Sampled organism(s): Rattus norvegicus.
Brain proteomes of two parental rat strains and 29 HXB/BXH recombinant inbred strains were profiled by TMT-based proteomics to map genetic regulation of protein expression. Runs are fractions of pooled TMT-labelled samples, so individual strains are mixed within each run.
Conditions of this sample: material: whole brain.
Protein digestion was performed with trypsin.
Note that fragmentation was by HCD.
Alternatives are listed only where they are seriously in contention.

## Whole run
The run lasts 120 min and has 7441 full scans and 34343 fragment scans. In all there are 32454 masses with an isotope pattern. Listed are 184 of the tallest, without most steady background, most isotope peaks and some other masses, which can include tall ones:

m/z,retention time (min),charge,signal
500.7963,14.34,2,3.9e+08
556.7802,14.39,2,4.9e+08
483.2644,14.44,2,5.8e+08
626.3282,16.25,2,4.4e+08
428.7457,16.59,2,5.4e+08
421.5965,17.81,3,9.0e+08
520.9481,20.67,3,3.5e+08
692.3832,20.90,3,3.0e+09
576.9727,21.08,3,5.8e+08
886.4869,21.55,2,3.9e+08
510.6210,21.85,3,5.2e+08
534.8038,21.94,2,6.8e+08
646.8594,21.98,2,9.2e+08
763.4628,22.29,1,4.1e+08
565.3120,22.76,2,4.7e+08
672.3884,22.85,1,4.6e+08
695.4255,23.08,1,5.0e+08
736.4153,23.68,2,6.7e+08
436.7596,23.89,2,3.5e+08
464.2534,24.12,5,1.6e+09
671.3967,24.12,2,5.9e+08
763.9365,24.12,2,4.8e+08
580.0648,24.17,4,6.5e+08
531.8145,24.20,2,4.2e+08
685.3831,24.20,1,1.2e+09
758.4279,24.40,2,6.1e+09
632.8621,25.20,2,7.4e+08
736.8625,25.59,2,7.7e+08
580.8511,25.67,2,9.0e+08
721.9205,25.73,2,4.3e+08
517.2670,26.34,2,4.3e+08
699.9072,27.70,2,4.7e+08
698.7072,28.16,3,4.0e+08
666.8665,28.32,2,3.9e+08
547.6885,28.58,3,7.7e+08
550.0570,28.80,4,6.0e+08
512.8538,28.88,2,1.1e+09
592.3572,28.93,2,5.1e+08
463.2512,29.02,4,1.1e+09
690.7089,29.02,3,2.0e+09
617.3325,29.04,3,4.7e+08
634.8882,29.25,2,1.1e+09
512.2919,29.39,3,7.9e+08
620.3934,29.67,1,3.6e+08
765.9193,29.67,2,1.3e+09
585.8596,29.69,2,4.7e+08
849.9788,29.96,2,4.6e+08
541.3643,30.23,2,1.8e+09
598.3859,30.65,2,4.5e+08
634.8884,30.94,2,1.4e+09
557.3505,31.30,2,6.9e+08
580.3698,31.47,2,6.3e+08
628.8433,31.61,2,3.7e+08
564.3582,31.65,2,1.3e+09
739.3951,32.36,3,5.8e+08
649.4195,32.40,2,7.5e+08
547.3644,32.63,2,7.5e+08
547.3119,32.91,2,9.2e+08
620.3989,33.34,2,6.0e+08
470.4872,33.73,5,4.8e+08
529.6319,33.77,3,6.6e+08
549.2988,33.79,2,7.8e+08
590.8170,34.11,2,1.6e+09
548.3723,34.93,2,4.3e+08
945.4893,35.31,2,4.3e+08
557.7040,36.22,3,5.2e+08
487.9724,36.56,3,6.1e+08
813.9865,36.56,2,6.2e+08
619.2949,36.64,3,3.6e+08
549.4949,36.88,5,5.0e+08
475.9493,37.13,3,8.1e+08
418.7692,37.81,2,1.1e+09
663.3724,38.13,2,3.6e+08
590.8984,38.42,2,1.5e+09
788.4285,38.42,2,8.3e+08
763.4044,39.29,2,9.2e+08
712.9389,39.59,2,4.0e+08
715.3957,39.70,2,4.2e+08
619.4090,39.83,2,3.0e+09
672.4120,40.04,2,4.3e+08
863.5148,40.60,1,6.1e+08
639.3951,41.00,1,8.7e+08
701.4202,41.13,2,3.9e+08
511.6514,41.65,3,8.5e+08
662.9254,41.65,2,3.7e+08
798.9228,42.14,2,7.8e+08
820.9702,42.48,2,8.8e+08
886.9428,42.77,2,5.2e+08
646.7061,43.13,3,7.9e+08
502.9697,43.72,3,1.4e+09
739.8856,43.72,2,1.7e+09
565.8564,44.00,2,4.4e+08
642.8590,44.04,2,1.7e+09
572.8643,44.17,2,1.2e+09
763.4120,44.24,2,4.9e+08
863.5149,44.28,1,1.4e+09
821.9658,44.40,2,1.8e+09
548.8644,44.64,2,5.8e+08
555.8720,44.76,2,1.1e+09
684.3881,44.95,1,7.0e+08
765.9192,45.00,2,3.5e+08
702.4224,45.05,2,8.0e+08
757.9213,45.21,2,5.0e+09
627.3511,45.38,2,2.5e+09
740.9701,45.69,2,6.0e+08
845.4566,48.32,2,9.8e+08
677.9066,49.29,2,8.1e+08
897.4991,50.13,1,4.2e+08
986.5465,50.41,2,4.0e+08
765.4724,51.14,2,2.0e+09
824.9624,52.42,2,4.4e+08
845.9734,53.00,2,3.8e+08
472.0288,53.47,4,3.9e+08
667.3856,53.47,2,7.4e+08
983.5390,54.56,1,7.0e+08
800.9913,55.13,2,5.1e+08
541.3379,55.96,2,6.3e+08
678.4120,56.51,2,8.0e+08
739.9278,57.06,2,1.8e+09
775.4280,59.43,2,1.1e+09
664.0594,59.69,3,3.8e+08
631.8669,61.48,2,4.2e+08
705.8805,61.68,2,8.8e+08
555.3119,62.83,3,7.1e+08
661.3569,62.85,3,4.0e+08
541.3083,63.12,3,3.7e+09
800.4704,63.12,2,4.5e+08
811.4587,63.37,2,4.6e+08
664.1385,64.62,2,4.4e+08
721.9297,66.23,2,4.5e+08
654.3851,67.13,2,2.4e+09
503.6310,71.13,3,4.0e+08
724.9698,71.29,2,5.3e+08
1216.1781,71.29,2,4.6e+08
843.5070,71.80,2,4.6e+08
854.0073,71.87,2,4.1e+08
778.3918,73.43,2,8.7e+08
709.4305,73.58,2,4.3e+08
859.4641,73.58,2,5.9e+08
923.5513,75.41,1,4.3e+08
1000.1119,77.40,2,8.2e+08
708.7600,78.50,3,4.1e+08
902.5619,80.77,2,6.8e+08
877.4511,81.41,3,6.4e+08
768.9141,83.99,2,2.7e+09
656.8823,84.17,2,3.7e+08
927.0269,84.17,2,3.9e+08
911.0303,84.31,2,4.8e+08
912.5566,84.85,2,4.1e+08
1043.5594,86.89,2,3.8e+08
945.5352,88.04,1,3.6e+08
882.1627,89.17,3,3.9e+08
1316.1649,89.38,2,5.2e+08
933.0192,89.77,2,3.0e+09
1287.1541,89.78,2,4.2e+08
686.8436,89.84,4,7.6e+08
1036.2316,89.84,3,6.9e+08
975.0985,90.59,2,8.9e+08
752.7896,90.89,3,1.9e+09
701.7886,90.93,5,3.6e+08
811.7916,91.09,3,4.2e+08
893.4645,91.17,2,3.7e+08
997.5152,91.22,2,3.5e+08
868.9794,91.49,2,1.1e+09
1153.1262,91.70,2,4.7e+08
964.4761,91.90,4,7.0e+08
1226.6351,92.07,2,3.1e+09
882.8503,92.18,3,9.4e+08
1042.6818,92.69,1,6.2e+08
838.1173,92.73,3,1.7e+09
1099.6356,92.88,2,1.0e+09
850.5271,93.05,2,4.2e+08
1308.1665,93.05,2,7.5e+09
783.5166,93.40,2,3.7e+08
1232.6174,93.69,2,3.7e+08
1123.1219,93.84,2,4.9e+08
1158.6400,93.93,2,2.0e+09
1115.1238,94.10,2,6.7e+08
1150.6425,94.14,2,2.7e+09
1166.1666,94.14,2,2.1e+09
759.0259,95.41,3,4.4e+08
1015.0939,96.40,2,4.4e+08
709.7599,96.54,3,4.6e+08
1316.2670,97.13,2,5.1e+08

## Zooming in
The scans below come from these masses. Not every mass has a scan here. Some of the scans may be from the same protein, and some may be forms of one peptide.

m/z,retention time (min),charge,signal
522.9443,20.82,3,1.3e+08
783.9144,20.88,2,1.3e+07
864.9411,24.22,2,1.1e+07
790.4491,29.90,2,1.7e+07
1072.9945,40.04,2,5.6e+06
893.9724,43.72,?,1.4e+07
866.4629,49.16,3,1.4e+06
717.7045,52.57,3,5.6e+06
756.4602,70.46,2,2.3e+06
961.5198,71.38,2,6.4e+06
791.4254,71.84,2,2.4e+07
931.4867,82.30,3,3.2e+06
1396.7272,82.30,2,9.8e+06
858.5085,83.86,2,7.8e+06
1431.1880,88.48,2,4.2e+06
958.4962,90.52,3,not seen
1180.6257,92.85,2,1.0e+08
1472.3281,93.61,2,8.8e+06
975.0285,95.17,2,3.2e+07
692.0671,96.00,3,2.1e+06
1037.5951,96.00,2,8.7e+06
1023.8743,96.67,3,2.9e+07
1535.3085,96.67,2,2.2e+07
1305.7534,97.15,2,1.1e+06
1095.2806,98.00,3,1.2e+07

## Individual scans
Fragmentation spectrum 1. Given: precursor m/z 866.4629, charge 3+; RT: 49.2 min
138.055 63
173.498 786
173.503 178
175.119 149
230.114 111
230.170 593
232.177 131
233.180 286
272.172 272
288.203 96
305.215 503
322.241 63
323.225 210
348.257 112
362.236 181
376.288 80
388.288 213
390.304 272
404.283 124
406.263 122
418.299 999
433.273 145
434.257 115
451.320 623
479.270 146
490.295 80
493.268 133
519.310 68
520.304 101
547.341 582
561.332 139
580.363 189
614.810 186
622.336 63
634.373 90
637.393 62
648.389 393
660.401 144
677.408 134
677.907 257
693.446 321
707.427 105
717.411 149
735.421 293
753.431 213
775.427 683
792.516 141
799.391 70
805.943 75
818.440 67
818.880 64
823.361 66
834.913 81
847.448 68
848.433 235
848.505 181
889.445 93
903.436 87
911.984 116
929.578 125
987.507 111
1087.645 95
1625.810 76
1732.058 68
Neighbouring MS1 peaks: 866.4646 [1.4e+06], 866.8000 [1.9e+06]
Fragment annotation:
  451.320 y_1
  580.363 y_2
  693.446 y_3
  792.516 y_4
  929.578 y_5
  1087.645 y_7
  805.943 y_12(2+)
  911.984 y_14(2+)
  362.236 b_1
  490.295 b_3
  561.332 b_4
  660.401 b_5
  775.427 b_6
  987.507 b_8
  799.391 b_14(2+)
  834.913 b_15(2+)
  903.436 b_16(2+)
  753.431 y_11-18(2+)
  305.215 whole tag
Peptide: [+304.2071]-GGAAVDPDSGLEHSAHVLEK[+304.2071]
Match confidence: very high

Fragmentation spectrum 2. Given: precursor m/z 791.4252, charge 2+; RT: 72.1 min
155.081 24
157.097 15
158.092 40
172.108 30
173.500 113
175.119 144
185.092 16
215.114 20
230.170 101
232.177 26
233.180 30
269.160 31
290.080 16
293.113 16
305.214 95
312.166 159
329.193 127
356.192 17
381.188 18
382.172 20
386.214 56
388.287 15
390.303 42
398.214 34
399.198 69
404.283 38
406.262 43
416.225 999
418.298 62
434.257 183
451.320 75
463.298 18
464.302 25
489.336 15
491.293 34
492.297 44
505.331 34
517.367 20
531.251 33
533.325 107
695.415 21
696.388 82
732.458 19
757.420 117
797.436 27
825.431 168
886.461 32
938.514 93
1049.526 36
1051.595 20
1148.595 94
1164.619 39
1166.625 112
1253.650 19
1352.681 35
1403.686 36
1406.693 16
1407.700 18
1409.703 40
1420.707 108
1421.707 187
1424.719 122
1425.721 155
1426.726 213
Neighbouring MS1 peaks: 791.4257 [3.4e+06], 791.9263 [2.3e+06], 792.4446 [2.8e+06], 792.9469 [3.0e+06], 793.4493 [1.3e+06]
Fragment annotation:
  175.119 y_1
  329.193 y_3
  416.225 y_4
  531.251 y_5
  757.420 y_7
  886.461 y_8
  1049.526 y_9
  1148.595 y_10
  434.257 b_1
  533.325 b_2
  696.388 b_3
  825.431 b_4
  938.514 b_5
  1051.595 b_6
  1166.625 b_7
  1253.650 b_8
  158.092 y_1-17
  215.114 y_2-17
  312.166 y_3-17
  398.214 y_4-18
  399.198 y_4-17
  406.262 a_1
  505.331 a_2
  797.436 a_4
  155.081 internal-PG
  157.097 internal-SP-28
  185.092 internal-SP
  293.113 internal-YE
  305.214 whole tag
Peptide: [+304.2071]-EVYELLDSPGR
Match confidence: very high

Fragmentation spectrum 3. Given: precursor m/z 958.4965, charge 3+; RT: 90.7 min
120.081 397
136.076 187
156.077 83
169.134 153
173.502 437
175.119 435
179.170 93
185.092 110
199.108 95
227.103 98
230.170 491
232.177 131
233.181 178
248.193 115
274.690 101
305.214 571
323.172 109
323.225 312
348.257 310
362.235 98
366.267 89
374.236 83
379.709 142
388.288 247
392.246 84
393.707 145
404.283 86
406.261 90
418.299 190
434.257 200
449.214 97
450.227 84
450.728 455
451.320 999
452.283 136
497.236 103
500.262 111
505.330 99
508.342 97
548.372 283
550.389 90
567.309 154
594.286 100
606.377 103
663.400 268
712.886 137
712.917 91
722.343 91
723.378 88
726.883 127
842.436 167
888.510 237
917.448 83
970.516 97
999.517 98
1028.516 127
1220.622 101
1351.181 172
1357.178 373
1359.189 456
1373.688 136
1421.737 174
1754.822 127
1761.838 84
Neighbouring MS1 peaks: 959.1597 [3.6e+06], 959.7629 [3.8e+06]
Fragment annotation:
  175.119 y_1
  723.378 y_7
  1421.737 y_14
  970.516 y_19(2+)
  1220.622 y_23(2+)
  434.257 b_1
  594.286 b_2
  726.883 b_10(2+)
  449.214 y_4-17
  917.448 b_5-17
  406.261 a_1
  120.081 F immonium
  305.214 whole tag
Peptide: [+304.2071]-EC[+57.0215]PSRPPQPVPNSSSLLGSLFGSR
Match confidence: high

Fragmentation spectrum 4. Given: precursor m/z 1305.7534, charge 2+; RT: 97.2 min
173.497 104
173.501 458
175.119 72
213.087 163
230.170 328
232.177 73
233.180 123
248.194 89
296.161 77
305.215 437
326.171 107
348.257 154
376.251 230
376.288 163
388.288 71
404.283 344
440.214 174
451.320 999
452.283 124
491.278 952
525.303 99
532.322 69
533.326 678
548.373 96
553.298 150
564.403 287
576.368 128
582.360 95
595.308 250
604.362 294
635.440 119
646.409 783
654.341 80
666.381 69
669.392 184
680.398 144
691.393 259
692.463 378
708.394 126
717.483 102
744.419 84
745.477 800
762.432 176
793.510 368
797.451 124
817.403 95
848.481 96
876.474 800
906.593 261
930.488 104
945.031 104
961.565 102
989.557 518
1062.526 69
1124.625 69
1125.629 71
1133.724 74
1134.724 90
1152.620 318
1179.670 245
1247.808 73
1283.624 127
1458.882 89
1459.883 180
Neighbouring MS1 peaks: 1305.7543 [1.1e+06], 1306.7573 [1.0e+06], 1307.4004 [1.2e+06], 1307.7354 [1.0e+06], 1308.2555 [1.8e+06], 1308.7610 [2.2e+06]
Fragment annotation:
  451.320 y_1
  564.403 y_2
  635.440 y_3
  692.463 y_4
  793.510 y_5
  906.593 y_6
  1133.724 y_8
  1458.882 y_11
  376.251 b_1
  491.278 b_2
  604.362 b_3
  691.393 b_4
  762.432 b_5
  876.474 b_6
  989.557 b_7
  1152.620 b_8
  744.419 b_5-18
  348.257 a_1
  576.368 a_3
  848.481 a_6
  961.565 a_7
  1124.625 a_8
  213.087 internal-PD
  326.171 internal-PDI
  440.214 internal-PDIN
  553.298 internal-PDINI
  666.381 internal-PDINII
  305.215 whole tag
  1125.629 a_8 13C
  1134.724 y_8 13C
Peptide: [+304.2071]-ADISANIYPDINIITGALK[+304.2071]
Match confidence: very high

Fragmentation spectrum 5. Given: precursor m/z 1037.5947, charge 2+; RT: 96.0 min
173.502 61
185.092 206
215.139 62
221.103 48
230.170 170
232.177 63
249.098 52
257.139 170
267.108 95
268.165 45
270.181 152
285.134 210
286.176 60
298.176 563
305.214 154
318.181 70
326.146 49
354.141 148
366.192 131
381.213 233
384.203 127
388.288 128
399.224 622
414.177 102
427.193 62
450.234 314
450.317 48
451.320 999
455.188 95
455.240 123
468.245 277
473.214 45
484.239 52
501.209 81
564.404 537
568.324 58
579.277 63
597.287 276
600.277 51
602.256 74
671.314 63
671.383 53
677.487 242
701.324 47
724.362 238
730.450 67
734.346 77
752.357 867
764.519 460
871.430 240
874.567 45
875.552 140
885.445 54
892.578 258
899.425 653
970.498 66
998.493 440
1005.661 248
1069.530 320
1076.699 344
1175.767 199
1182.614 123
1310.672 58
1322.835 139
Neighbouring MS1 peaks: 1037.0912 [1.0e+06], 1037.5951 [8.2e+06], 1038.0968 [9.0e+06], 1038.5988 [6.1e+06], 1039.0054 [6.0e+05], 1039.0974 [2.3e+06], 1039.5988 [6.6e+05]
Fragment annotation:
  451.320 y_1
  564.404 y_2
  677.487 y_3
  764.519 y_4
  892.578 y_5
  1005.661 y_6
  1076.699 y_7
  1175.767 y_8
  1322.835 y_9
  730.450 y_10(2+)
  185.092 b_2
  298.176 b_3
  399.224 b_4
  752.357 b_7
  899.425 b_8
  998.493 b_9
  1069.530 b_10
  1182.614 b_11
  1310.672 b_12
  874.567 y_5-18
  875.552 y_5-17
  381.213 b_4-18
  468.245 b_5-18
  597.287 b_6-18
  734.346 b_7-18
  270.181 a_3
  724.362 a_7
  871.430 a_8
  970.498 a_9
  215.139 internal-LT
  249.098 internal-EH-18
  257.139 internal-HF-28
  267.108 internal-EH
  268.165 internal-ALT-18
  285.134 internal-HF
  286.176 internal-ALT
  318.181 internal-FVA
  354.141 internal-SEH
  384.203 internal-HFV
  414.177 internal-EHF
  455.188 internal-TSEH
  455.240 internal-HFVA
  501.209 internal-SEHF
  305.214 whole tag
Peptide: [+42.0106]-AALTSEHFVALQSLLK[+304.2071]
Match confidence: very high

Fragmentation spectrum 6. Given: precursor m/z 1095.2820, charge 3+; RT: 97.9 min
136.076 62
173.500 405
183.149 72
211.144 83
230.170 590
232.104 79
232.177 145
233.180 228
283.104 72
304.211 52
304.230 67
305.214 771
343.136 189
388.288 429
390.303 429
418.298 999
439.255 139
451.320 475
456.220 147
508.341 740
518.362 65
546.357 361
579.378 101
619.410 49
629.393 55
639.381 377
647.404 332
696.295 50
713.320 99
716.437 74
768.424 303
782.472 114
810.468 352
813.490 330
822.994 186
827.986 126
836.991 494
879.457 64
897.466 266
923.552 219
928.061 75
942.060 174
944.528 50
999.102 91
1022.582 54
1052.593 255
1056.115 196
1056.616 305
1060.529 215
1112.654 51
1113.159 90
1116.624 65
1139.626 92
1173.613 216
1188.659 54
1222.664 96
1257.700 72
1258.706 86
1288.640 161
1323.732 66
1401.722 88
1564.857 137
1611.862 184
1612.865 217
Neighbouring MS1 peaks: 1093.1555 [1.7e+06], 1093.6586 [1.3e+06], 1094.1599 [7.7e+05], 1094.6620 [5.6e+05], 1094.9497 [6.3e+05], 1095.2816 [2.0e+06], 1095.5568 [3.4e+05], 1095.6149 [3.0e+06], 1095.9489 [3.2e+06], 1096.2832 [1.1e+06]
Fragment annotation:
  451.320 y_1
  508.341 y_2
  639.381 y_3
  768.424 y_4
  897.466 y_5
  1060.529 y_6
  1173.613 y_7
  1288.640 y_8
  1401.722 y_9
  1611.862 y_11
  1022.582 y_12(2+)
  1116.624 y_14(2+)
  418.298 b_1
  546.357 b_2
  647.404 b_3
  810.468 b_4
  923.552 b_5
  1052.593 b_6
  1139.626 b_7
  836.991 b_9(2+)
  942.060 b_11(2+)
  1056.115 b_13(2+)
  1112.654 b_14(2+)
  1258.706 b_16(2+)
  879.457 y_5-18
  629.393 b_3-18
  1222.664 b_8-18
  827.986 b_9-18(2+)
  390.303 a_1
  518.362 a_2
  619.410 a_3
  782.472 a_4
  183.149 internal-PI-28
  211.144 internal-PI
  439.255 internal-PIID
  136.076 Y immonium
  305.214 whole tag
  1056.616 b_13(2+) 13C
  1113.159 b_14(2+) 13C
  1612.865 y_11 13C
Peptide: [+304.2071]-IQTYLESTK[+304.2071]PIIDLYEEMGK[+304.2071]
Match confidence: very high

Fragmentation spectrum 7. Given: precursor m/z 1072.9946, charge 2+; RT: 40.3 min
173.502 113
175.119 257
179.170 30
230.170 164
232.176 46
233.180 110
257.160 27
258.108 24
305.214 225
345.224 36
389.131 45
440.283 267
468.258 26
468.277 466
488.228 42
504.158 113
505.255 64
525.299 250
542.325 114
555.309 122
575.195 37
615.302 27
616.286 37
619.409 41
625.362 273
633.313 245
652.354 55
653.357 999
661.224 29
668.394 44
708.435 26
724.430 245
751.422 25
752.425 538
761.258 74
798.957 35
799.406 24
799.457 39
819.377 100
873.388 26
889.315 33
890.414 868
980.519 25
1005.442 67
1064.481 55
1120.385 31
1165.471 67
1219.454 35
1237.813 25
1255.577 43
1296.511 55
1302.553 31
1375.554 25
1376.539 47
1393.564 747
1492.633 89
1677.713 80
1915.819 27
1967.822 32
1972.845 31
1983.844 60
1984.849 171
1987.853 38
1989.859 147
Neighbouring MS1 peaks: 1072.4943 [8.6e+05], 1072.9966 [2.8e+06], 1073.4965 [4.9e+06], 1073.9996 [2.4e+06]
Fragment annotation:
  175.119 y_1
  345.224 y_3
  505.255 y_4
  633.313 y_5
  819.377 y_7
  890.414 y_8
  1005.442 y_9
  1165.471 y_10
  1296.511 y_11
  1393.564 y_12
  1492.633 y_13
  1677.713 y_15
  468.277 b_1
  525.299 b_2
  653.357 b_3
  752.425 b_4
  980.519 b_6
  1255.577 b_8
  257.160 y_2-17
  488.228 y_4-17
  616.286 y_5-17
  873.388 y_8-17
  1375.554 y_12-18
  1376.539 y_12-17
  440.283 a_1
  625.362 a_3
  724.430 a_4
  1064.481 prec-17(2+)
  258.108 internal-EQ
  389.131 internal-PMC[+57.0215]
  504.158 internal-PMC[+57.0215]D
  575.195 internal-PMC[+57.0215]DA
  305.214 whole tag
Peptide: [+304.2071]-YGQVPMC[+57.0215]DAGEQC[+57.0215]AVR
Match confidence: very high

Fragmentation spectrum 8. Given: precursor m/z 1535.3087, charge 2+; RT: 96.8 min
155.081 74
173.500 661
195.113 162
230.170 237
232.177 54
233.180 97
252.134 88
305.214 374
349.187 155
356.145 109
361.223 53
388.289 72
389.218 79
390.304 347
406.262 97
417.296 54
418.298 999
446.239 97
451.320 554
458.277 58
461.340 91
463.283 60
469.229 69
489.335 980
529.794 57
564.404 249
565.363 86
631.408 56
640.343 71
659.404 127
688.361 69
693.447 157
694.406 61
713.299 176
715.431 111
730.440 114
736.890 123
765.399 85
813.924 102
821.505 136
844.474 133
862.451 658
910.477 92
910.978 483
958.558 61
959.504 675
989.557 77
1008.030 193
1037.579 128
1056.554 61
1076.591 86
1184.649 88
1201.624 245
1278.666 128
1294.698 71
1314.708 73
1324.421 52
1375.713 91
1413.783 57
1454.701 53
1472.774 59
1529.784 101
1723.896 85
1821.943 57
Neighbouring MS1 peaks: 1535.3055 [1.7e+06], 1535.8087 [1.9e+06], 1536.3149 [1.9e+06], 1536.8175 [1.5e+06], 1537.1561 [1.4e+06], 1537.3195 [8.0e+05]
Fragment annotation:
  451.320 y_1
  564.404 y_2
  693.447 y_3
  821.505 y_4
  1037.579 y_6
  1184.649 y_7
  418.298 b_1
  489.335 b_2
  715.431 b_4
  844.474 b_5
  1201.624 b_8
  1314.708 b_9
  1413.783 b_10
  390.304 a_1
  461.340 a_2
  356.145 internal-PEE
  469.229 internal-PEEL
  713.299 internal-PEELED
  305.214 whole tag
Peptide: [+304.2071]-LAPEELEDLVQNTEFSEQELK[+304.2071]
Match confidence: very high

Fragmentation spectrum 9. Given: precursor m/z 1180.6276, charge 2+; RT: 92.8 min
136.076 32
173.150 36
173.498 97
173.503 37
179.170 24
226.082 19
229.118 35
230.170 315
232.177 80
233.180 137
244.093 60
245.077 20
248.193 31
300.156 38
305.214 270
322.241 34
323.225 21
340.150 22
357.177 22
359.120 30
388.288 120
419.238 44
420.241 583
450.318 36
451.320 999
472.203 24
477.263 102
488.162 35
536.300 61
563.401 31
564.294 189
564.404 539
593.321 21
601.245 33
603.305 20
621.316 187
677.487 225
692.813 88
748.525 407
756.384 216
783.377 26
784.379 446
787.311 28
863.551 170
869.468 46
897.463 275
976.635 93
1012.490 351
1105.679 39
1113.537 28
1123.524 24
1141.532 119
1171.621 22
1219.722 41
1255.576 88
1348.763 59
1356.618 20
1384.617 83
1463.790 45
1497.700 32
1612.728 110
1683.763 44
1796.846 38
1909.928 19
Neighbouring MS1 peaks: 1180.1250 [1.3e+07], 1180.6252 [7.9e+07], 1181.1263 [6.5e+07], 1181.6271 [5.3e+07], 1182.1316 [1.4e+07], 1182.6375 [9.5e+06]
Fragment annotation:
  451.320 y_1
  564.404 y_2
  677.487 y_3
  748.525 y_4
  863.551 y_5
  976.635 y_6
  1105.679 y_7
  1219.722 y_8
  1348.763 y_9
  1463.790 y_10
  420.241 b_1
  477.263 b_2
  564.294 b_3
  621.316 b_4
  784.379 b_5
  897.463 b_6
  1012.490 b_7
  1141.532 b_8
  1255.576 b_9
  1384.617 b_10
  1497.700 b_11
  1612.728 b_12
  1683.763 b_13
  1796.846 b_14
  1909.928 b_15
  603.305 b_4-18
  1123.524 b_8-18
  536.300 a_3
  593.321 a_4
  756.384 a_5
  869.468 a_6
  1113.537 a_8
  1356.618 a_10
  1171.621 prec-18(2+)
  226.082 internal-EN-18
  229.118 internal-ID
  244.093 internal-EN
  245.077 internal-DE
  300.156 internal-LDA
  357.177 internal-NEL
  359.120 internal-DEN
  472.203 internal-IDEN
  488.162 internal-DENE
  136.076 Y immonium
  305.214 whole tag
Peptide: [+304.2071]-DGSGYIDENELDALLK[+304.2071]
Match confidence: very high

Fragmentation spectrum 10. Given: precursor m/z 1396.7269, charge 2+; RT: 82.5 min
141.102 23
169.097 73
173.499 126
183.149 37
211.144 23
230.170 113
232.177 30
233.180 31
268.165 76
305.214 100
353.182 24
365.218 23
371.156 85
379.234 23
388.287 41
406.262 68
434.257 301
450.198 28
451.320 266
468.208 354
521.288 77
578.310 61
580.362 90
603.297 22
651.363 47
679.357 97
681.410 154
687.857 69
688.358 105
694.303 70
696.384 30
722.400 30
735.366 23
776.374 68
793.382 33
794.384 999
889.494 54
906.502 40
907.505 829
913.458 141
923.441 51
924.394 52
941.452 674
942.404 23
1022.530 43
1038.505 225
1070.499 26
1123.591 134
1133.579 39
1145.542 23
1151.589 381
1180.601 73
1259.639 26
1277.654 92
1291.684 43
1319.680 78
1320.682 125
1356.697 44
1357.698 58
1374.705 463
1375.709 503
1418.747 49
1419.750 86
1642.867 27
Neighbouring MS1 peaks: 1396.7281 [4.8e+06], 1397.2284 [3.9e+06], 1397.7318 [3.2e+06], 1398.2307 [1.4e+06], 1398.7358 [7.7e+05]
Fragment annotation:
  451.320 y_1
  580.362 y_2
  681.410 y_3
  907.505 y_5
  1022.530 y_6
  1180.601 y_8
  1277.654 y_9
  1374.705 y_10
  687.857 y_10(2+)
  434.257 b_1
  521.288 b_2
  578.310 b_3
  679.357 b_4
  794.384 b_5
  941.452 b_6
  1038.505 b_7
  1151.589 b_8
  1319.680 b_10
  1418.747 b_11
  889.494 y_5-18
  1259.639 y_9-18
  1356.697 y_10-18
  776.374 b_5-18
  923.441 b_6-18
  1133.579 b_8-18
  406.262 a_1
  651.363 a_4
  913.458 a_6
  1123.591 a_8
  1291.684 a_10
  141.102 internal-PA-28
  169.097 internal-PA
  183.149 internal-PI-28
  211.144 internal-PI
  268.165 internal-PAV
  353.182 internal-PPGT
  365.218 internal-PAVP
  371.156 internal-PGTD
  379.234 internal-PIPA
  468.208 internal-PPGTD
  305.214 whole tag
  688.358 y_10(2+) 13C
  1320.682 b_10 13C
  1357.698 y_10-18 13C
  1375.709 y_10 13C
Peptide: [+304.2071]-ESGTDFPIPAVPPGTDPETEK[+304.2071]
Match confidence: very high

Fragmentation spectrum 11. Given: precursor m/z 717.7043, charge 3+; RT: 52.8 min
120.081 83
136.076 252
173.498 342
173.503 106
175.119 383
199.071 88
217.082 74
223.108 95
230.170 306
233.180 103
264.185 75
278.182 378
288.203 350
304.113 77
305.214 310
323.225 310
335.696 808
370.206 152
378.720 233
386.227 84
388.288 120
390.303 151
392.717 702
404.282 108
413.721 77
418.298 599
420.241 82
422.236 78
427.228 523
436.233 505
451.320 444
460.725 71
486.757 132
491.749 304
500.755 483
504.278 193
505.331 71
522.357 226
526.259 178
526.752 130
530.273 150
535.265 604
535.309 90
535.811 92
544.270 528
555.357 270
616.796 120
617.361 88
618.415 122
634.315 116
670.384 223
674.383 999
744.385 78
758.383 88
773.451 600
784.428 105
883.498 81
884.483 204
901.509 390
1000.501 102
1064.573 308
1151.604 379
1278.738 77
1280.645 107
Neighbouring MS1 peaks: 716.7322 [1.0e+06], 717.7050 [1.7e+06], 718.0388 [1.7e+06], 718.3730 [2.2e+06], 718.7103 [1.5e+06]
Fragment annotation:
  175.119 y_1
  288.203 y_2
  504.278 y_4
  617.361 y_5
  674.383 y_6
  773.451 y_7
  901.509 y_8
  1064.573 y_9
  1151.604 y_10
  1280.645 y_11
  418.298 b_1
  555.357 b_2
  278.182 b_2(2+)
  670.384 b_3
  335.696 b_3(2+)
  784.428 b_4
  392.717 b_4(2+)
  436.233 b_5(2+)
  1000.501 b_6
  500.755 b_6(2+)
  544.270 b_7(2+)
  378.720 y_7-17(2+)
  883.498 y_8-18
  884.483 y_8-17
  427.228 b_5-18(2+)
  491.749 b_6-18(2+)
  535.265 b_7-18(2+)
  616.796 b_8-18(2+)
  390.303 a_1
  199.071 internal-SE-18
  217.082 internal-SE
  304.113 internal-SES
  136.076 Y immonium
  305.214 whole tag
Peptide: [+304.2071]-IHDNSESYQVGLSELR
Match confidence: very high

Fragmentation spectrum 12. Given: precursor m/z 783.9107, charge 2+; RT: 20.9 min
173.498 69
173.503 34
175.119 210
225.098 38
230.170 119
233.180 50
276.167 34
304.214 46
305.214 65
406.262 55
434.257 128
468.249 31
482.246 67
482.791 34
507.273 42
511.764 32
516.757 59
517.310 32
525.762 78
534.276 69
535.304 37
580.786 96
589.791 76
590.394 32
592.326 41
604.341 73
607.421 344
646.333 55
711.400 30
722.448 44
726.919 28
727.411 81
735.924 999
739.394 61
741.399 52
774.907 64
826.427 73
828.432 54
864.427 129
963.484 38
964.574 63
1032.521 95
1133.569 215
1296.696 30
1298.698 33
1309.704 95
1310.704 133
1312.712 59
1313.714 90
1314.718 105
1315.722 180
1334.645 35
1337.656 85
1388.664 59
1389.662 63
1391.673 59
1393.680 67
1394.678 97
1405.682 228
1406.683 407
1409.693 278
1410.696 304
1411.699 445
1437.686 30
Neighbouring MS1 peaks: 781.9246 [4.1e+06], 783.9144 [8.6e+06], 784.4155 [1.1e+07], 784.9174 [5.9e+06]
Fragment annotation:
  175.119 y_1
  276.167 y_2
  517.310 y_4
  604.341 y_5
  741.399 y_6
  828.432 y_7
  1032.521 y_9
  1133.569 y_10
  434.257 b_1
  535.304 b_2
  592.326 b_3
  739.394 b_4
  826.427 b_5
  963.484 b_6
  482.246 b_6(2+)
  525.762 b_7(2+)
  589.791 b_8(2+)
  646.333 b_9(2+)
  580.786 b_8-18(2+)
  406.262 a_1
  711.400 a_4
  774.907 prec-18(2+)
  305.214 whole tag
Peptide: [+304.2071]-ETGFSHSQITR
Match confidence: very high

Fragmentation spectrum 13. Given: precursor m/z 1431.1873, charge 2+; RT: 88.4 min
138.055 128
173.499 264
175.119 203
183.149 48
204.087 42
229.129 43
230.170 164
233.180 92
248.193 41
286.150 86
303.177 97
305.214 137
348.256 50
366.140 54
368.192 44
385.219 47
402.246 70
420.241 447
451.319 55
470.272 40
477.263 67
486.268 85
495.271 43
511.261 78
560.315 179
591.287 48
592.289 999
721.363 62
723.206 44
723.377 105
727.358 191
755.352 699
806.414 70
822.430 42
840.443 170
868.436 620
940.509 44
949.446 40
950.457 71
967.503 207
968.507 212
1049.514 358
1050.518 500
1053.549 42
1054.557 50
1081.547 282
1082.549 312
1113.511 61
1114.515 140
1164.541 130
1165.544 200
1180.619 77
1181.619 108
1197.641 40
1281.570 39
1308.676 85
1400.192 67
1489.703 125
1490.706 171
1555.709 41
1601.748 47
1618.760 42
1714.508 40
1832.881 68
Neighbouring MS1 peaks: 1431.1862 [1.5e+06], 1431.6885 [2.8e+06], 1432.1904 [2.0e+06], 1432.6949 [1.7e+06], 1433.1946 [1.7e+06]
Fragment annotation:
  175.119 y_1
  303.177 y_2
  402.246 y_3
  560.315 y_5
  723.377 y_6
  1113.511 y_9
  420.241 b_1
  477.263 b_2
  592.289 b_3
  755.352 b_4
  868.436 b_5
  967.503 b_6
  1081.547 b_7
  1180.619 b_8
  1308.676 b_9
  286.150 y_2-17
  385.219 y_3-17
  486.268 y_4-17
  806.414 y_7-64
  1049.514 y_9-64
  1164.541 y_10-64
  1489.703 y_13-64
  727.358 a_4
  840.443 a_5
  1053.549 a_7
  305.214 whole tag
  968.507 b_6 13C
  1054.557 a_7 13C
  1082.549 b_7 13C
  1181.619 b_8 13C
  1490.706 y_13-64 13C
Peptide: [+304.2071]-DGDYIVNVQPIDDGWM[+15.9949]YGTVQR
Match confidence: very high

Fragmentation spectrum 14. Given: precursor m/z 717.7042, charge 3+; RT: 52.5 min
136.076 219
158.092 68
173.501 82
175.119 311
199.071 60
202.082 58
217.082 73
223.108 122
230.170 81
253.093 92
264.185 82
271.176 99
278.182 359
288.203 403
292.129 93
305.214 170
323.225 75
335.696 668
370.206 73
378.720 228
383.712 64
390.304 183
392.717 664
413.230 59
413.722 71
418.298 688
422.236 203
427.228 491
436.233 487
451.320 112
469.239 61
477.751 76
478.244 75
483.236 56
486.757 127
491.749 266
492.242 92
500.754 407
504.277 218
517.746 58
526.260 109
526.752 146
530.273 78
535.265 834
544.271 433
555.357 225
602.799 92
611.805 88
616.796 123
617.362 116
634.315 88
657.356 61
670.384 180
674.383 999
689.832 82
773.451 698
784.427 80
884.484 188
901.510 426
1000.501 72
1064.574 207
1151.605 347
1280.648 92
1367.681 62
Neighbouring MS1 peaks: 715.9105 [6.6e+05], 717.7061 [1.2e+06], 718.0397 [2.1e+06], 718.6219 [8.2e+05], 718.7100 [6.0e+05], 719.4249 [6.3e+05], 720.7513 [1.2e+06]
Same precursor as scan 11 and at about the same time. The peaks in common include that scan's y_4, y_5, y_6, y_7, y_8, y_9, y_10 and y_11.
Fragment annotation:
  175.119 y_1
  288.203 y_2
  504.277 y_4
  617.362 y_5
  674.383 y_6
  773.451 y_7
  901.510 y_8
  1064.574 y_9
  1151.605 y_10
  1280.648 y_11
  1367.681 y_12
  418.298 b_1
  555.357 b_2
  278.182 b_2(2+)
  670.384 b_3
  335.696 b_3(2+)
  784.427 b_4
  392.717 b_4(2+)
  436.233 b_5(2+)
  1000.501 b_6
  500.754 b_6(2+)
  544.271 b_7(2+)
  689.832 b_9(2+)
  158.092 y_1-17
  271.176 y_2-17
  657.356 y_6-17
  378.720 y_7-17(2+)
  884.484 y_8-17
  383.712 b_4-18(2+)
  427.228 b_5-18(2+)
  491.749 b_6-18(2+)
  492.242 b_6-17(2+)
  535.265 b_7-18(2+)
  616.796 b_8-18(2+)
  390.304 a_1
  199.071 internal-SE-18
  202.082 internal-NS
  217.082 internal-SE
  253.093 internal-HD
  292.129 internal-YQ
  136.076 Y immonium
  305.214 whole tag
Peptide: [+304.2071]-IHDNSESYQVGLSELR
Match confidence: very high

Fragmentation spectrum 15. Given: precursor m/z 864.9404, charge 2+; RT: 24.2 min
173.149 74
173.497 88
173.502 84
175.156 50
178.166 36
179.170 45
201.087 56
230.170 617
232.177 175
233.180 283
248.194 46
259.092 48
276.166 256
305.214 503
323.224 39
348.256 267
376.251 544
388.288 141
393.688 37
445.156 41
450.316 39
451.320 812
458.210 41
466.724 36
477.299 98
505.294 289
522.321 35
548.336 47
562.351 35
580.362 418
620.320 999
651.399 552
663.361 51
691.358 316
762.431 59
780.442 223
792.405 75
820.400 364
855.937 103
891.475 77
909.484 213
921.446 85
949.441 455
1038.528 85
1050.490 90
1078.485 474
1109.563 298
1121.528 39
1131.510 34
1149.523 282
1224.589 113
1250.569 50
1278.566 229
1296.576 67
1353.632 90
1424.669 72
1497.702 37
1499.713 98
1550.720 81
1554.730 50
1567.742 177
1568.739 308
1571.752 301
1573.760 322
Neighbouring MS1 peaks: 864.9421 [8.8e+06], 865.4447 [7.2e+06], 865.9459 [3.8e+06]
Fragment annotation:
  451.320 y_1
  580.362 y_2
  651.399 y_3
  780.442 y_4
  909.484 y_5
  1038.528 y_6
  1109.563 y_7
  1224.589 y_8
  1353.632 y_9
  376.251 b_1
  505.294 b_2
  620.320 b_3
  691.358 b_4
  820.400 b_5
  949.441 b_6
  1078.485 b_7
  1149.523 b_8
  1278.566 b_9
  562.351 y_2-18
  762.431 y_4-18
  891.475 y_5-18
  1131.510 b_8-18
  348.256 a_1
  477.299 a_2
  663.361 a_4
  792.405 a_5
  921.446 a_6
  1050.490 a_7
  1121.528 a_8
  1250.569 a_9
  855.937 prec-18(2+)
  201.087 internal-AE
  259.092 internal-EE
  445.156 internal-EDAE
  305.214 whole tag
Peptide: [+304.2071]-AEDAEEEAEK[+304.2071]
Match confidence: very high

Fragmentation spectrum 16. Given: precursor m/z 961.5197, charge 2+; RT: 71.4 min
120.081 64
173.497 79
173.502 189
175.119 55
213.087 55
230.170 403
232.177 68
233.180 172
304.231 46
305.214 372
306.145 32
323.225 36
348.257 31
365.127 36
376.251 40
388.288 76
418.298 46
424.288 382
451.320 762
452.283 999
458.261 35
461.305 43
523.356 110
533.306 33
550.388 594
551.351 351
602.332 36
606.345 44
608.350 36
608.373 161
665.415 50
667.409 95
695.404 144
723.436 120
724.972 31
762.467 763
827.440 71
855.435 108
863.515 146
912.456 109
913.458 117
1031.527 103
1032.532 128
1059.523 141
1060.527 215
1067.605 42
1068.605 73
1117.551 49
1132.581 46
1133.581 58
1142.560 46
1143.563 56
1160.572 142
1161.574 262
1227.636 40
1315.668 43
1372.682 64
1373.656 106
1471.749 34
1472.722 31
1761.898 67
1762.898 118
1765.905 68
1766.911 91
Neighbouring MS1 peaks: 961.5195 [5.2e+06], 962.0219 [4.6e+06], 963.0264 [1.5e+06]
Fragment annotation:
  451.320 y_1
  550.388 y_2
  665.415 y_3
  762.467 y_4
  863.515 y_5
  1067.605 y_7
  1227.636 y_8
  452.283 b_1
  551.351 b_2
  608.373 b_3
  695.404 b_4
  855.435 b_5
  912.456 b_6
  1059.523 b_7
  1160.572 b_8
  1142.560 b_8-18
  424.288 a_1
  523.356 a_2
  667.409 a_4
  827.440 a_5
  1031.527 a_7
  1132.581 a_8
  213.087 internal-PD
  306.145 internal-GFT
  365.127 internal-C[+57.0215]GF
  120.081 F immonium
  305.214 whole tag
  913.458 b_6 13C
  1032.532 a_7 13C
  1133.581 a_8 13C
  1143.563 b_8-18 13C
Peptide: [+304.2071]-FVGSC[+57.0215]GFTPDVK[+304.2071]
Match confidence: very high

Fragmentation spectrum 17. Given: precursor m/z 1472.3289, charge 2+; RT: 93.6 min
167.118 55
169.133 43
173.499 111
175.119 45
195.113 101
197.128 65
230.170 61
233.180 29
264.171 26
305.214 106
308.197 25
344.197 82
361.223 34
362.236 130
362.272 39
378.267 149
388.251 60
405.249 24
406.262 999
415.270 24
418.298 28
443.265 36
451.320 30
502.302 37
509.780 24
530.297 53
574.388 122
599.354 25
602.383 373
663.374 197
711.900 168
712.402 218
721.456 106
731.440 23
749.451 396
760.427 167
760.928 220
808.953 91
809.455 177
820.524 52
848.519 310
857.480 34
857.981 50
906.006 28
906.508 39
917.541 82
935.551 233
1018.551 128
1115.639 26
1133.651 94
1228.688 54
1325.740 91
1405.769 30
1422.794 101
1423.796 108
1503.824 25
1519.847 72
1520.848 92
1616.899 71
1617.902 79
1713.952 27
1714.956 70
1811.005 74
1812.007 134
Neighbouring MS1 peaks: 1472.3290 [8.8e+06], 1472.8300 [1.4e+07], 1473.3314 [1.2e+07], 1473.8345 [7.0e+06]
Fragment annotation:
  175.119 y_1
  1018.551 y_10
  1228.688 y_12
  1325.740 y_13
  663.374 y_13(2+)
  1422.794 y_14
  711.900 y_14(2+)
  1519.847 y_15
  760.427 y_15(2+)
  1616.899 y_16
  808.953 y_16(2+)
  1713.952 y_17
  857.480 y_17(2+)
  1811.005 y_18
  906.006 y_18(2+)
  406.262 b_1
  602.383 b_3
  749.451 b_4
  848.519 b_5
  935.551 b_6
  1133.651 b_8
  1405.769 y_14-17
  731.440 b_4-18
  917.541 b_6-18
  1115.639 b_8-18
  378.267 a_1
  574.388 a_3
  721.456 a_4
  820.524 a_5
  167.118 internal-PP-28
  169.133 internal-PV-28
  195.113 internal-PP
  197.128 internal-PV
  308.197 internal-PPL
  344.197 internal-PVF
  405.249 internal-PPPL
  443.265 internal-PVFV
  502.302 internal-PPPPL
  530.297 internal-PVFVS
  599.354 internal-PPPPPL
  305.214 whole tag
  712.402 y_14(2+) 13C
  760.928 y_15(2+) 13C
  857.981 y_17(2+) 13C
  906.508 y_18(2+) 13C
  1423.796 y_14 13C
  1520.848 y_15 13C
  1617.902 y_16 13C
  1812.007 y_18 13C
Peptide: [+304.2071]-TPVFVSPTPPPPPPPLPSALSTSSLR
Match confidence: very high

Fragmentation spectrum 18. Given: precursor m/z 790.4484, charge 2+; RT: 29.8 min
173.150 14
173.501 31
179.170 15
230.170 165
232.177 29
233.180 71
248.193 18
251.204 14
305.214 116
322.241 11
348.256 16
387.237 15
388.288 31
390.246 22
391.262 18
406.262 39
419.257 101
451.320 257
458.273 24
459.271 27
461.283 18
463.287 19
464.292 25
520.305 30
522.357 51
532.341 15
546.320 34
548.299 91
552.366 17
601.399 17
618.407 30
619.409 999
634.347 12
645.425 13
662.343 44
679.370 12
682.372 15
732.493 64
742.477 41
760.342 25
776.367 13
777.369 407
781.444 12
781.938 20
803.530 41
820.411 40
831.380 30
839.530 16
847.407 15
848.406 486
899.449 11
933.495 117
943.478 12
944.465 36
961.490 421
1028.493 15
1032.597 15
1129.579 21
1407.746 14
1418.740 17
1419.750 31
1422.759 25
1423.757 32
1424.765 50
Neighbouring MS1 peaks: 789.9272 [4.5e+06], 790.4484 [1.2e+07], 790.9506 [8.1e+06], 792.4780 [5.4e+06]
Fragment annotation:
  451.320 y_1
  522.357 y_2
  619.409 y_3
  732.493 y_4
  803.530 y_5
  1032.597 y_7
  419.257 b_1
  548.299 b_2
  662.343 b_3
  777.369 b_4
  848.406 b_5
  961.490 b_6
  1129.579 b_8
  601.399 y_3-18
  760.342 b_4-17
  831.380 b_5-17
  943.478 b_6-18
  944.465 b_6-17
  391.262 a_1
  520.305 a_2
  634.347 a_3
  820.411 a_5
  933.495 a_6
  781.444 prec-18(2+)
  781.938 prec-17(2+)
  305.214 whole tag
Peptide: [+304.2071]-NENDAIPAK[+304.2071]
Match confidence: very high

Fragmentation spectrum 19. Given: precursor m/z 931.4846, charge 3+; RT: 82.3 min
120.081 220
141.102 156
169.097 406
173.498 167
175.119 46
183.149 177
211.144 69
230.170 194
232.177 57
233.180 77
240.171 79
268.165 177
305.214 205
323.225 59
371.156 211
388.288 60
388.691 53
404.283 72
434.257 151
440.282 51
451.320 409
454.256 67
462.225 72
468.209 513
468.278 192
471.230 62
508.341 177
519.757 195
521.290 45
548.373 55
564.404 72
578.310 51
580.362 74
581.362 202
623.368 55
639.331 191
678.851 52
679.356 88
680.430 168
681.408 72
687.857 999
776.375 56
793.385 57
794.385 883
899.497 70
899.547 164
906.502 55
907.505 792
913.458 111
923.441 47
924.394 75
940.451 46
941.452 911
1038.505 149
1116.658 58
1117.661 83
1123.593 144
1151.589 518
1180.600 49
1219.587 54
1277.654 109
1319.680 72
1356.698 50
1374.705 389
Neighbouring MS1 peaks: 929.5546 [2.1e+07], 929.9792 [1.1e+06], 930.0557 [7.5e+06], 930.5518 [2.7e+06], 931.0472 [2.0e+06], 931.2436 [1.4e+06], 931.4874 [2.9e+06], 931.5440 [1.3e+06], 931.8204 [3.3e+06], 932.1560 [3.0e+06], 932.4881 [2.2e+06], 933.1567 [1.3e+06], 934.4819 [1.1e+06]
Same neutral mass as scan 10, in a different charge state and at about the same time. The peaks in common include that scan's y_1, y_2, y_3, y_5, y_8, y_9, y_10 and y_10(2+).
Fragment annotation:
  451.320 y_1
  580.362 y_2
  681.408 y_3
  907.505 y_5
  454.256 y_5(2+)
  1180.600 y_8
  1277.654 y_9
  639.331 y_9(2+)
  1374.705 y_10
  687.857 y_10(2+)
  434.257 b_1
  521.290 b_2
  578.310 b_3
  679.356 b_4
  794.385 b_5
  941.452 b_6
  1038.505 b_7
  1151.589 b_8
  1319.680 b_10
  1356.698 y_10-18
  678.851 y_10-18(2+)
  776.375 b_5-18
  923.441 b_6-18
  913.458 a_6
  1123.593 a_8
  141.102 internal-PA-28
  169.097 internal-PA
  183.149 internal-PI-28
  211.144 internal-PI
  268.165 internal-PAV
  371.156 internal-PGTD
  468.209 internal-PPGTD
  120.081 F immonium
  305.214 whole tag
Peptide: [+304.2071]-ESGTDFPIPAVPPGTDPETEK[+304.2071]
Match confidence: very high

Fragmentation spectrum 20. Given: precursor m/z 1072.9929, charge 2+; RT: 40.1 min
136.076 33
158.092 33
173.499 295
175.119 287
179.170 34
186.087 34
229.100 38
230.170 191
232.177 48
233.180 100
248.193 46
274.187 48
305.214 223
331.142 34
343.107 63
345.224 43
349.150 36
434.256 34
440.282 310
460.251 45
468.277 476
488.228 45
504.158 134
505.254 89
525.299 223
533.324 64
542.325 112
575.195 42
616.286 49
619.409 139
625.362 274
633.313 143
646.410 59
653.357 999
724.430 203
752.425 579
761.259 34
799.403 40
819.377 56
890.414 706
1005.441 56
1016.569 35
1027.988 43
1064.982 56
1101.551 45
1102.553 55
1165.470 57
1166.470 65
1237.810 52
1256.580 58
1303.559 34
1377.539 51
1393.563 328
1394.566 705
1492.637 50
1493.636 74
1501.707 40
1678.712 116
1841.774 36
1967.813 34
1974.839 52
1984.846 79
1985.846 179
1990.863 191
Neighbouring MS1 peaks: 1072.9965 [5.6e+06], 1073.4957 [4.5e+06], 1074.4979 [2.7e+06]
Same precursor as scan 7 and at about the same time. The peaks in common include scan 7's y_4, y_5, y_7, y_8, y_9, y_10, y_12 and y_13.
Fragment annotation:
  175.119 y_1
  274.187 y_2
  345.224 y_3
  505.254 y_4
  633.313 y_5
  819.377 y_7
  890.414 y_8
  1005.441 y_9
  1165.470 y_10
  1393.563 y_12
  1492.637 y_13
  468.277 b_1
  525.299 b_2
  653.357 b_3
  752.425 b_4
  158.092 y_1-17
  488.228 y_4-17
  616.286 y_5-17
  440.282 a_1
  625.362 a_3
  724.430 a_4
  186.087 internal-GQ
  229.100 internal-PM
  331.142 internal-C[+57.0215]AV
  504.158 internal-PMC[+57.0215]D
  575.195 internal-PMC[+57.0215]DA
  136.076 Y immonium
  305.214 whole tag
  1166.470 y_10 13C
  1493.636 y_13 13C
Peptide: [+304.2071]-YGQVPMC[+57.0215]DAGEQC[+57.0215]AVR
Match confidence: very high

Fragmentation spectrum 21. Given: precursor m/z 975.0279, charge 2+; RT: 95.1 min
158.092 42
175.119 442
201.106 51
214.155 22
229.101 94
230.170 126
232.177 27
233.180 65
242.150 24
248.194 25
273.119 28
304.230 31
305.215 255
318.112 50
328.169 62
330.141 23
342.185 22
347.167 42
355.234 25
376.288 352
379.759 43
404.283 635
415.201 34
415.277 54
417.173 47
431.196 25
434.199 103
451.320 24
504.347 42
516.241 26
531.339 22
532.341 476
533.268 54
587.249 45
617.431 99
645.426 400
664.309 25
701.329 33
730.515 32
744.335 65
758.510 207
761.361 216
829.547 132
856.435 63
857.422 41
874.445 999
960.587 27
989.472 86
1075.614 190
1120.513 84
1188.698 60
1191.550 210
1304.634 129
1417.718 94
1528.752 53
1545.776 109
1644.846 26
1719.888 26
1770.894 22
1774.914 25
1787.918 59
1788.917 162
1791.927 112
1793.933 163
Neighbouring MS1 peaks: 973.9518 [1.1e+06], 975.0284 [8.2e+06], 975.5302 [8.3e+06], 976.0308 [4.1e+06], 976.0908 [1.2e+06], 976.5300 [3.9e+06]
Fragment annotation:
  175.119 y_1
  347.167 y_3
  434.199 y_4
  533.268 y_5
  664.309 y_6
  761.361 y_7
  874.445 y_8
  989.472 y_9
  1120.513 y_10
  1191.550 y_11
  1304.634 y_12
  1417.718 y_13
  1545.776 y_14
  404.283 b_1
  532.341 b_2
  645.426 b_3
  758.510 b_4
  829.547 b_5
  960.587 b_6
  1075.614 b_7
  1188.698 b_8
  158.092 y_1-17
  273.119 y_2-17
  330.141 y_3-17
  417.173 y_4-17
  516.241 y_5-17
  744.335 y_7-17
  856.435 y_8-18
  857.422 y_8-17
  1528.752 y_14-17
  376.288 a_1
  504.347 a_2
  617.431 a_3
  730.515 a_4
  201.106 internal-PM-28
  214.155 internal-QL-28
  229.101 internal-PM
  242.150 internal-QL
  318.112 internal-AMD
  328.169 internal-PMV
  342.185 internal-LPM
  355.234 internal-QLI
  415.201 internal-PMVS
  431.196 internal-IAMD
  587.249 internal-PMVSGD
  305.215 whole tag
Peptide: [+304.2071]-VQLIAMDLPMVSGDR
Match confidence: very high

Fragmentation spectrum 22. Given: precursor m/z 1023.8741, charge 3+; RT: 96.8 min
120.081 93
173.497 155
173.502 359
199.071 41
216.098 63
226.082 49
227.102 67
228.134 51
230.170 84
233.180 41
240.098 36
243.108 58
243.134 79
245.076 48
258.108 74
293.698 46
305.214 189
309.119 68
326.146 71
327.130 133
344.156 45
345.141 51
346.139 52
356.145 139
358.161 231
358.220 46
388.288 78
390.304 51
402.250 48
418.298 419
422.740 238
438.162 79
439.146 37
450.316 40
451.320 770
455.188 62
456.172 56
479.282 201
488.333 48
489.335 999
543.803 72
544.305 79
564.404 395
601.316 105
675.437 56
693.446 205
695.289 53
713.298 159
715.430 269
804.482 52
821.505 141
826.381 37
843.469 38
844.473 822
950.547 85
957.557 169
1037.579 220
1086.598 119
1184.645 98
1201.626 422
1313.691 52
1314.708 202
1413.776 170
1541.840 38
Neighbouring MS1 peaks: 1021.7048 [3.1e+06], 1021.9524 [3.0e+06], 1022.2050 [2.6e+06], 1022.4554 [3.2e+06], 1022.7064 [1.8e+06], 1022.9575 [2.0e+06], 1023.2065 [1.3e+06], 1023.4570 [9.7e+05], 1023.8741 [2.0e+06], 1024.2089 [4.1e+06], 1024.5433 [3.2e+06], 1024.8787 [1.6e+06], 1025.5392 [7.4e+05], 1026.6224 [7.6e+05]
Same neutral mass as scan 8, in a different charge state and at about the same time. Shared peaks include that scan's b_9, b_10, y_1, y_2, y_3, y_4, y_6 and y_7.
Fragment annotation:
  451.320 y_1
  564.404 y_2
  693.446 y_3
  821.505 y_4
  950.547 y_5
  1037.579 y_6
  1184.645 y_7
  1313.691 y_8
  418.298 b_1
  489.335 b_2
  715.430 b_4
  844.473 b_5
  957.557 b_6
  1086.598 b_7
  1201.626 b_8
  1314.708 b_9
  1413.776 b_10
  1541.840 b_11
  675.437 y_3-18
  804.482 y_4-17
  402.250 y_4-18(2+)
  390.304 a_1
  216.098 internal-NT
  227.102 internal-PE
  228.134 internal-VQ
  240.098 internal-EQ-18
  243.108 internal-QN
  243.134 internal-EL
  245.076 internal-ED
  258.108 internal-EQ
  326.146 internal-QNT-18
  327.130 internal-NTE-18
  344.156 internal-QNT
  345.141 internal-NTE
  356.145 internal-PEE
  358.161 internal-LED
  713.298 internal-PEELED
  120.081 F immonium
  305.214 whole tag
Peptide: [+304.2071]-LAPEELEDLVQNTEFSEQELK[+304.2071]
Match confidence: very high

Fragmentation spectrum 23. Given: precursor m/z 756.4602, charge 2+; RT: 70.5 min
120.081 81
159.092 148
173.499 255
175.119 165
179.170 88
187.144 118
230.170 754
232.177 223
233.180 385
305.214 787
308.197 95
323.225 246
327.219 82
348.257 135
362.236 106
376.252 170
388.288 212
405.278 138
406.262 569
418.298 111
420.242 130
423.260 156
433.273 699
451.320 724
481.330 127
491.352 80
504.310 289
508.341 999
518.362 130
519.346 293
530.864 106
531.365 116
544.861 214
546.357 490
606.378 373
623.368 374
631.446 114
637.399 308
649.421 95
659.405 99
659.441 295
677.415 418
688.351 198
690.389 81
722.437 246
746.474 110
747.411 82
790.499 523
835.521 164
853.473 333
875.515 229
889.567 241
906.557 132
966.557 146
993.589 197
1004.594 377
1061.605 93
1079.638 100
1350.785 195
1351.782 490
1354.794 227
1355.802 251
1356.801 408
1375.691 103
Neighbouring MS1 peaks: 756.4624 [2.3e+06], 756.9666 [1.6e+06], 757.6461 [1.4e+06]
Fragment annotation:
  451.320 y_1
  637.399 y_2
  853.473 y_4
  966.557 y_5
  1079.638 y_6
  433.273 b_1
  546.357 b_2
  659.441 b_3
  746.474 b_4
  875.515 b_5
  405.278 a_1
  518.362 a_2
  631.446 a_3
  159.092 W immonium
  305.214 whole tag
Peptide: [+304.2071]-QLISEWK[+304.2071]
Match confidence: very high

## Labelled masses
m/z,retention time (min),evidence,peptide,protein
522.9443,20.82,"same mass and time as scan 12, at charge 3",[+304.2071]-ETGFSHSQITR,Chp1
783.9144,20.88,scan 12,[+304.2071]-ETGFSHSQITR,Chp1
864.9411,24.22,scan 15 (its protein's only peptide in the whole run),[+304.2071]-AEDAEEEAEK[+304.2071],Dnajc28 (rests on one peptide)
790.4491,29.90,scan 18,[+304.2071]-NENDAIPAK[+304.2071],Afdn
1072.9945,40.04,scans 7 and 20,[+304.2071]-YGQVPMC[+57.0215]DAGEQC[+57.0215]AVR,Cartpt (or a close relative)
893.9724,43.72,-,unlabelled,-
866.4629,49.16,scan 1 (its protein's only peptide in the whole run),[+304.2071]-GGAAVDPDSGLEHSAHVLEK[+304.2071],Parp1 (rests on one peptide)
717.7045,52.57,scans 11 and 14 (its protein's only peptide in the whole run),[+304.2071]-IHDNSESYQVGLSELR,Rb1cc1 (rests on one peptide)
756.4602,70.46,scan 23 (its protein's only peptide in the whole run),[+304.2071]-QLISEWK[+304.2071],Plppr3 (rests on one peptide)
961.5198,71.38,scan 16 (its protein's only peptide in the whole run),[+304.2071]-FVGSC[+57.0215]GFTPDVK[+304.2071],Tbl2 (rests on one peptide)
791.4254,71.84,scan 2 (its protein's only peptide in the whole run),[+304.2071]-EVYELLDSPGR,Paics (rests on one peptide)
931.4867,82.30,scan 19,[+304.2071]-ESGTDFPIPAVPPGTDPETEK[+304.2071],Septin4
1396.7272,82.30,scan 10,[+304.2071]-ESGTDFPIPAVPPGTDPETEK[+304.2071],Septin4
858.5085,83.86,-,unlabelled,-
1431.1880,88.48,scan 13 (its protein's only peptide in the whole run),[+304.2071]-DGDYIVNVQPIDDGWM[+15.9949]YGTVQR,Nebl (rests on one peptide)
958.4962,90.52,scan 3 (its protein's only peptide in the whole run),[+304.2071]-EC[+57.0215]PSRPPQPVPNSSSLLGSLFGSR,Iqsec1 (rests on one peptide)
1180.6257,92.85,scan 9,[+304.2071]-DGSGYIDENELDALLK[+304.2071],Calb2
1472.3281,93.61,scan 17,[+304.2071]-TPVFVSPTPPPPPPPLPSALSTSSLR,Wasf1
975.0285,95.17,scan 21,[+304.2071]-VQLIAMDLPMVSGDR,Scn2a (or a close relative)
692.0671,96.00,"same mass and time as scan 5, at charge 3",[+42.0106]-AALTSEHFVALQSLLK[+304.2071],Commd9
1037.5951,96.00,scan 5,[+42.0106]-AALTSEHFVALQSLLK[+304.2071],Commd9
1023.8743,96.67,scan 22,[+304.2071]-LAPEELEDLVQNTEFSEQELK[+304.2071],Hpcal4
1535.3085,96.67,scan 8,[+304.2071]-LAPEELEDLVQNTEFSEQELK[+304.2071],Hpcal4
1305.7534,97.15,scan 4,[+304.2071]-ADISANIYPDINIITGALK[+304.2071],Chn2
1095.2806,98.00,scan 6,[+304.2071]-IQTYLESTK[+304.2071]PIIDLYEEMGK[+304.2071],Cmpk1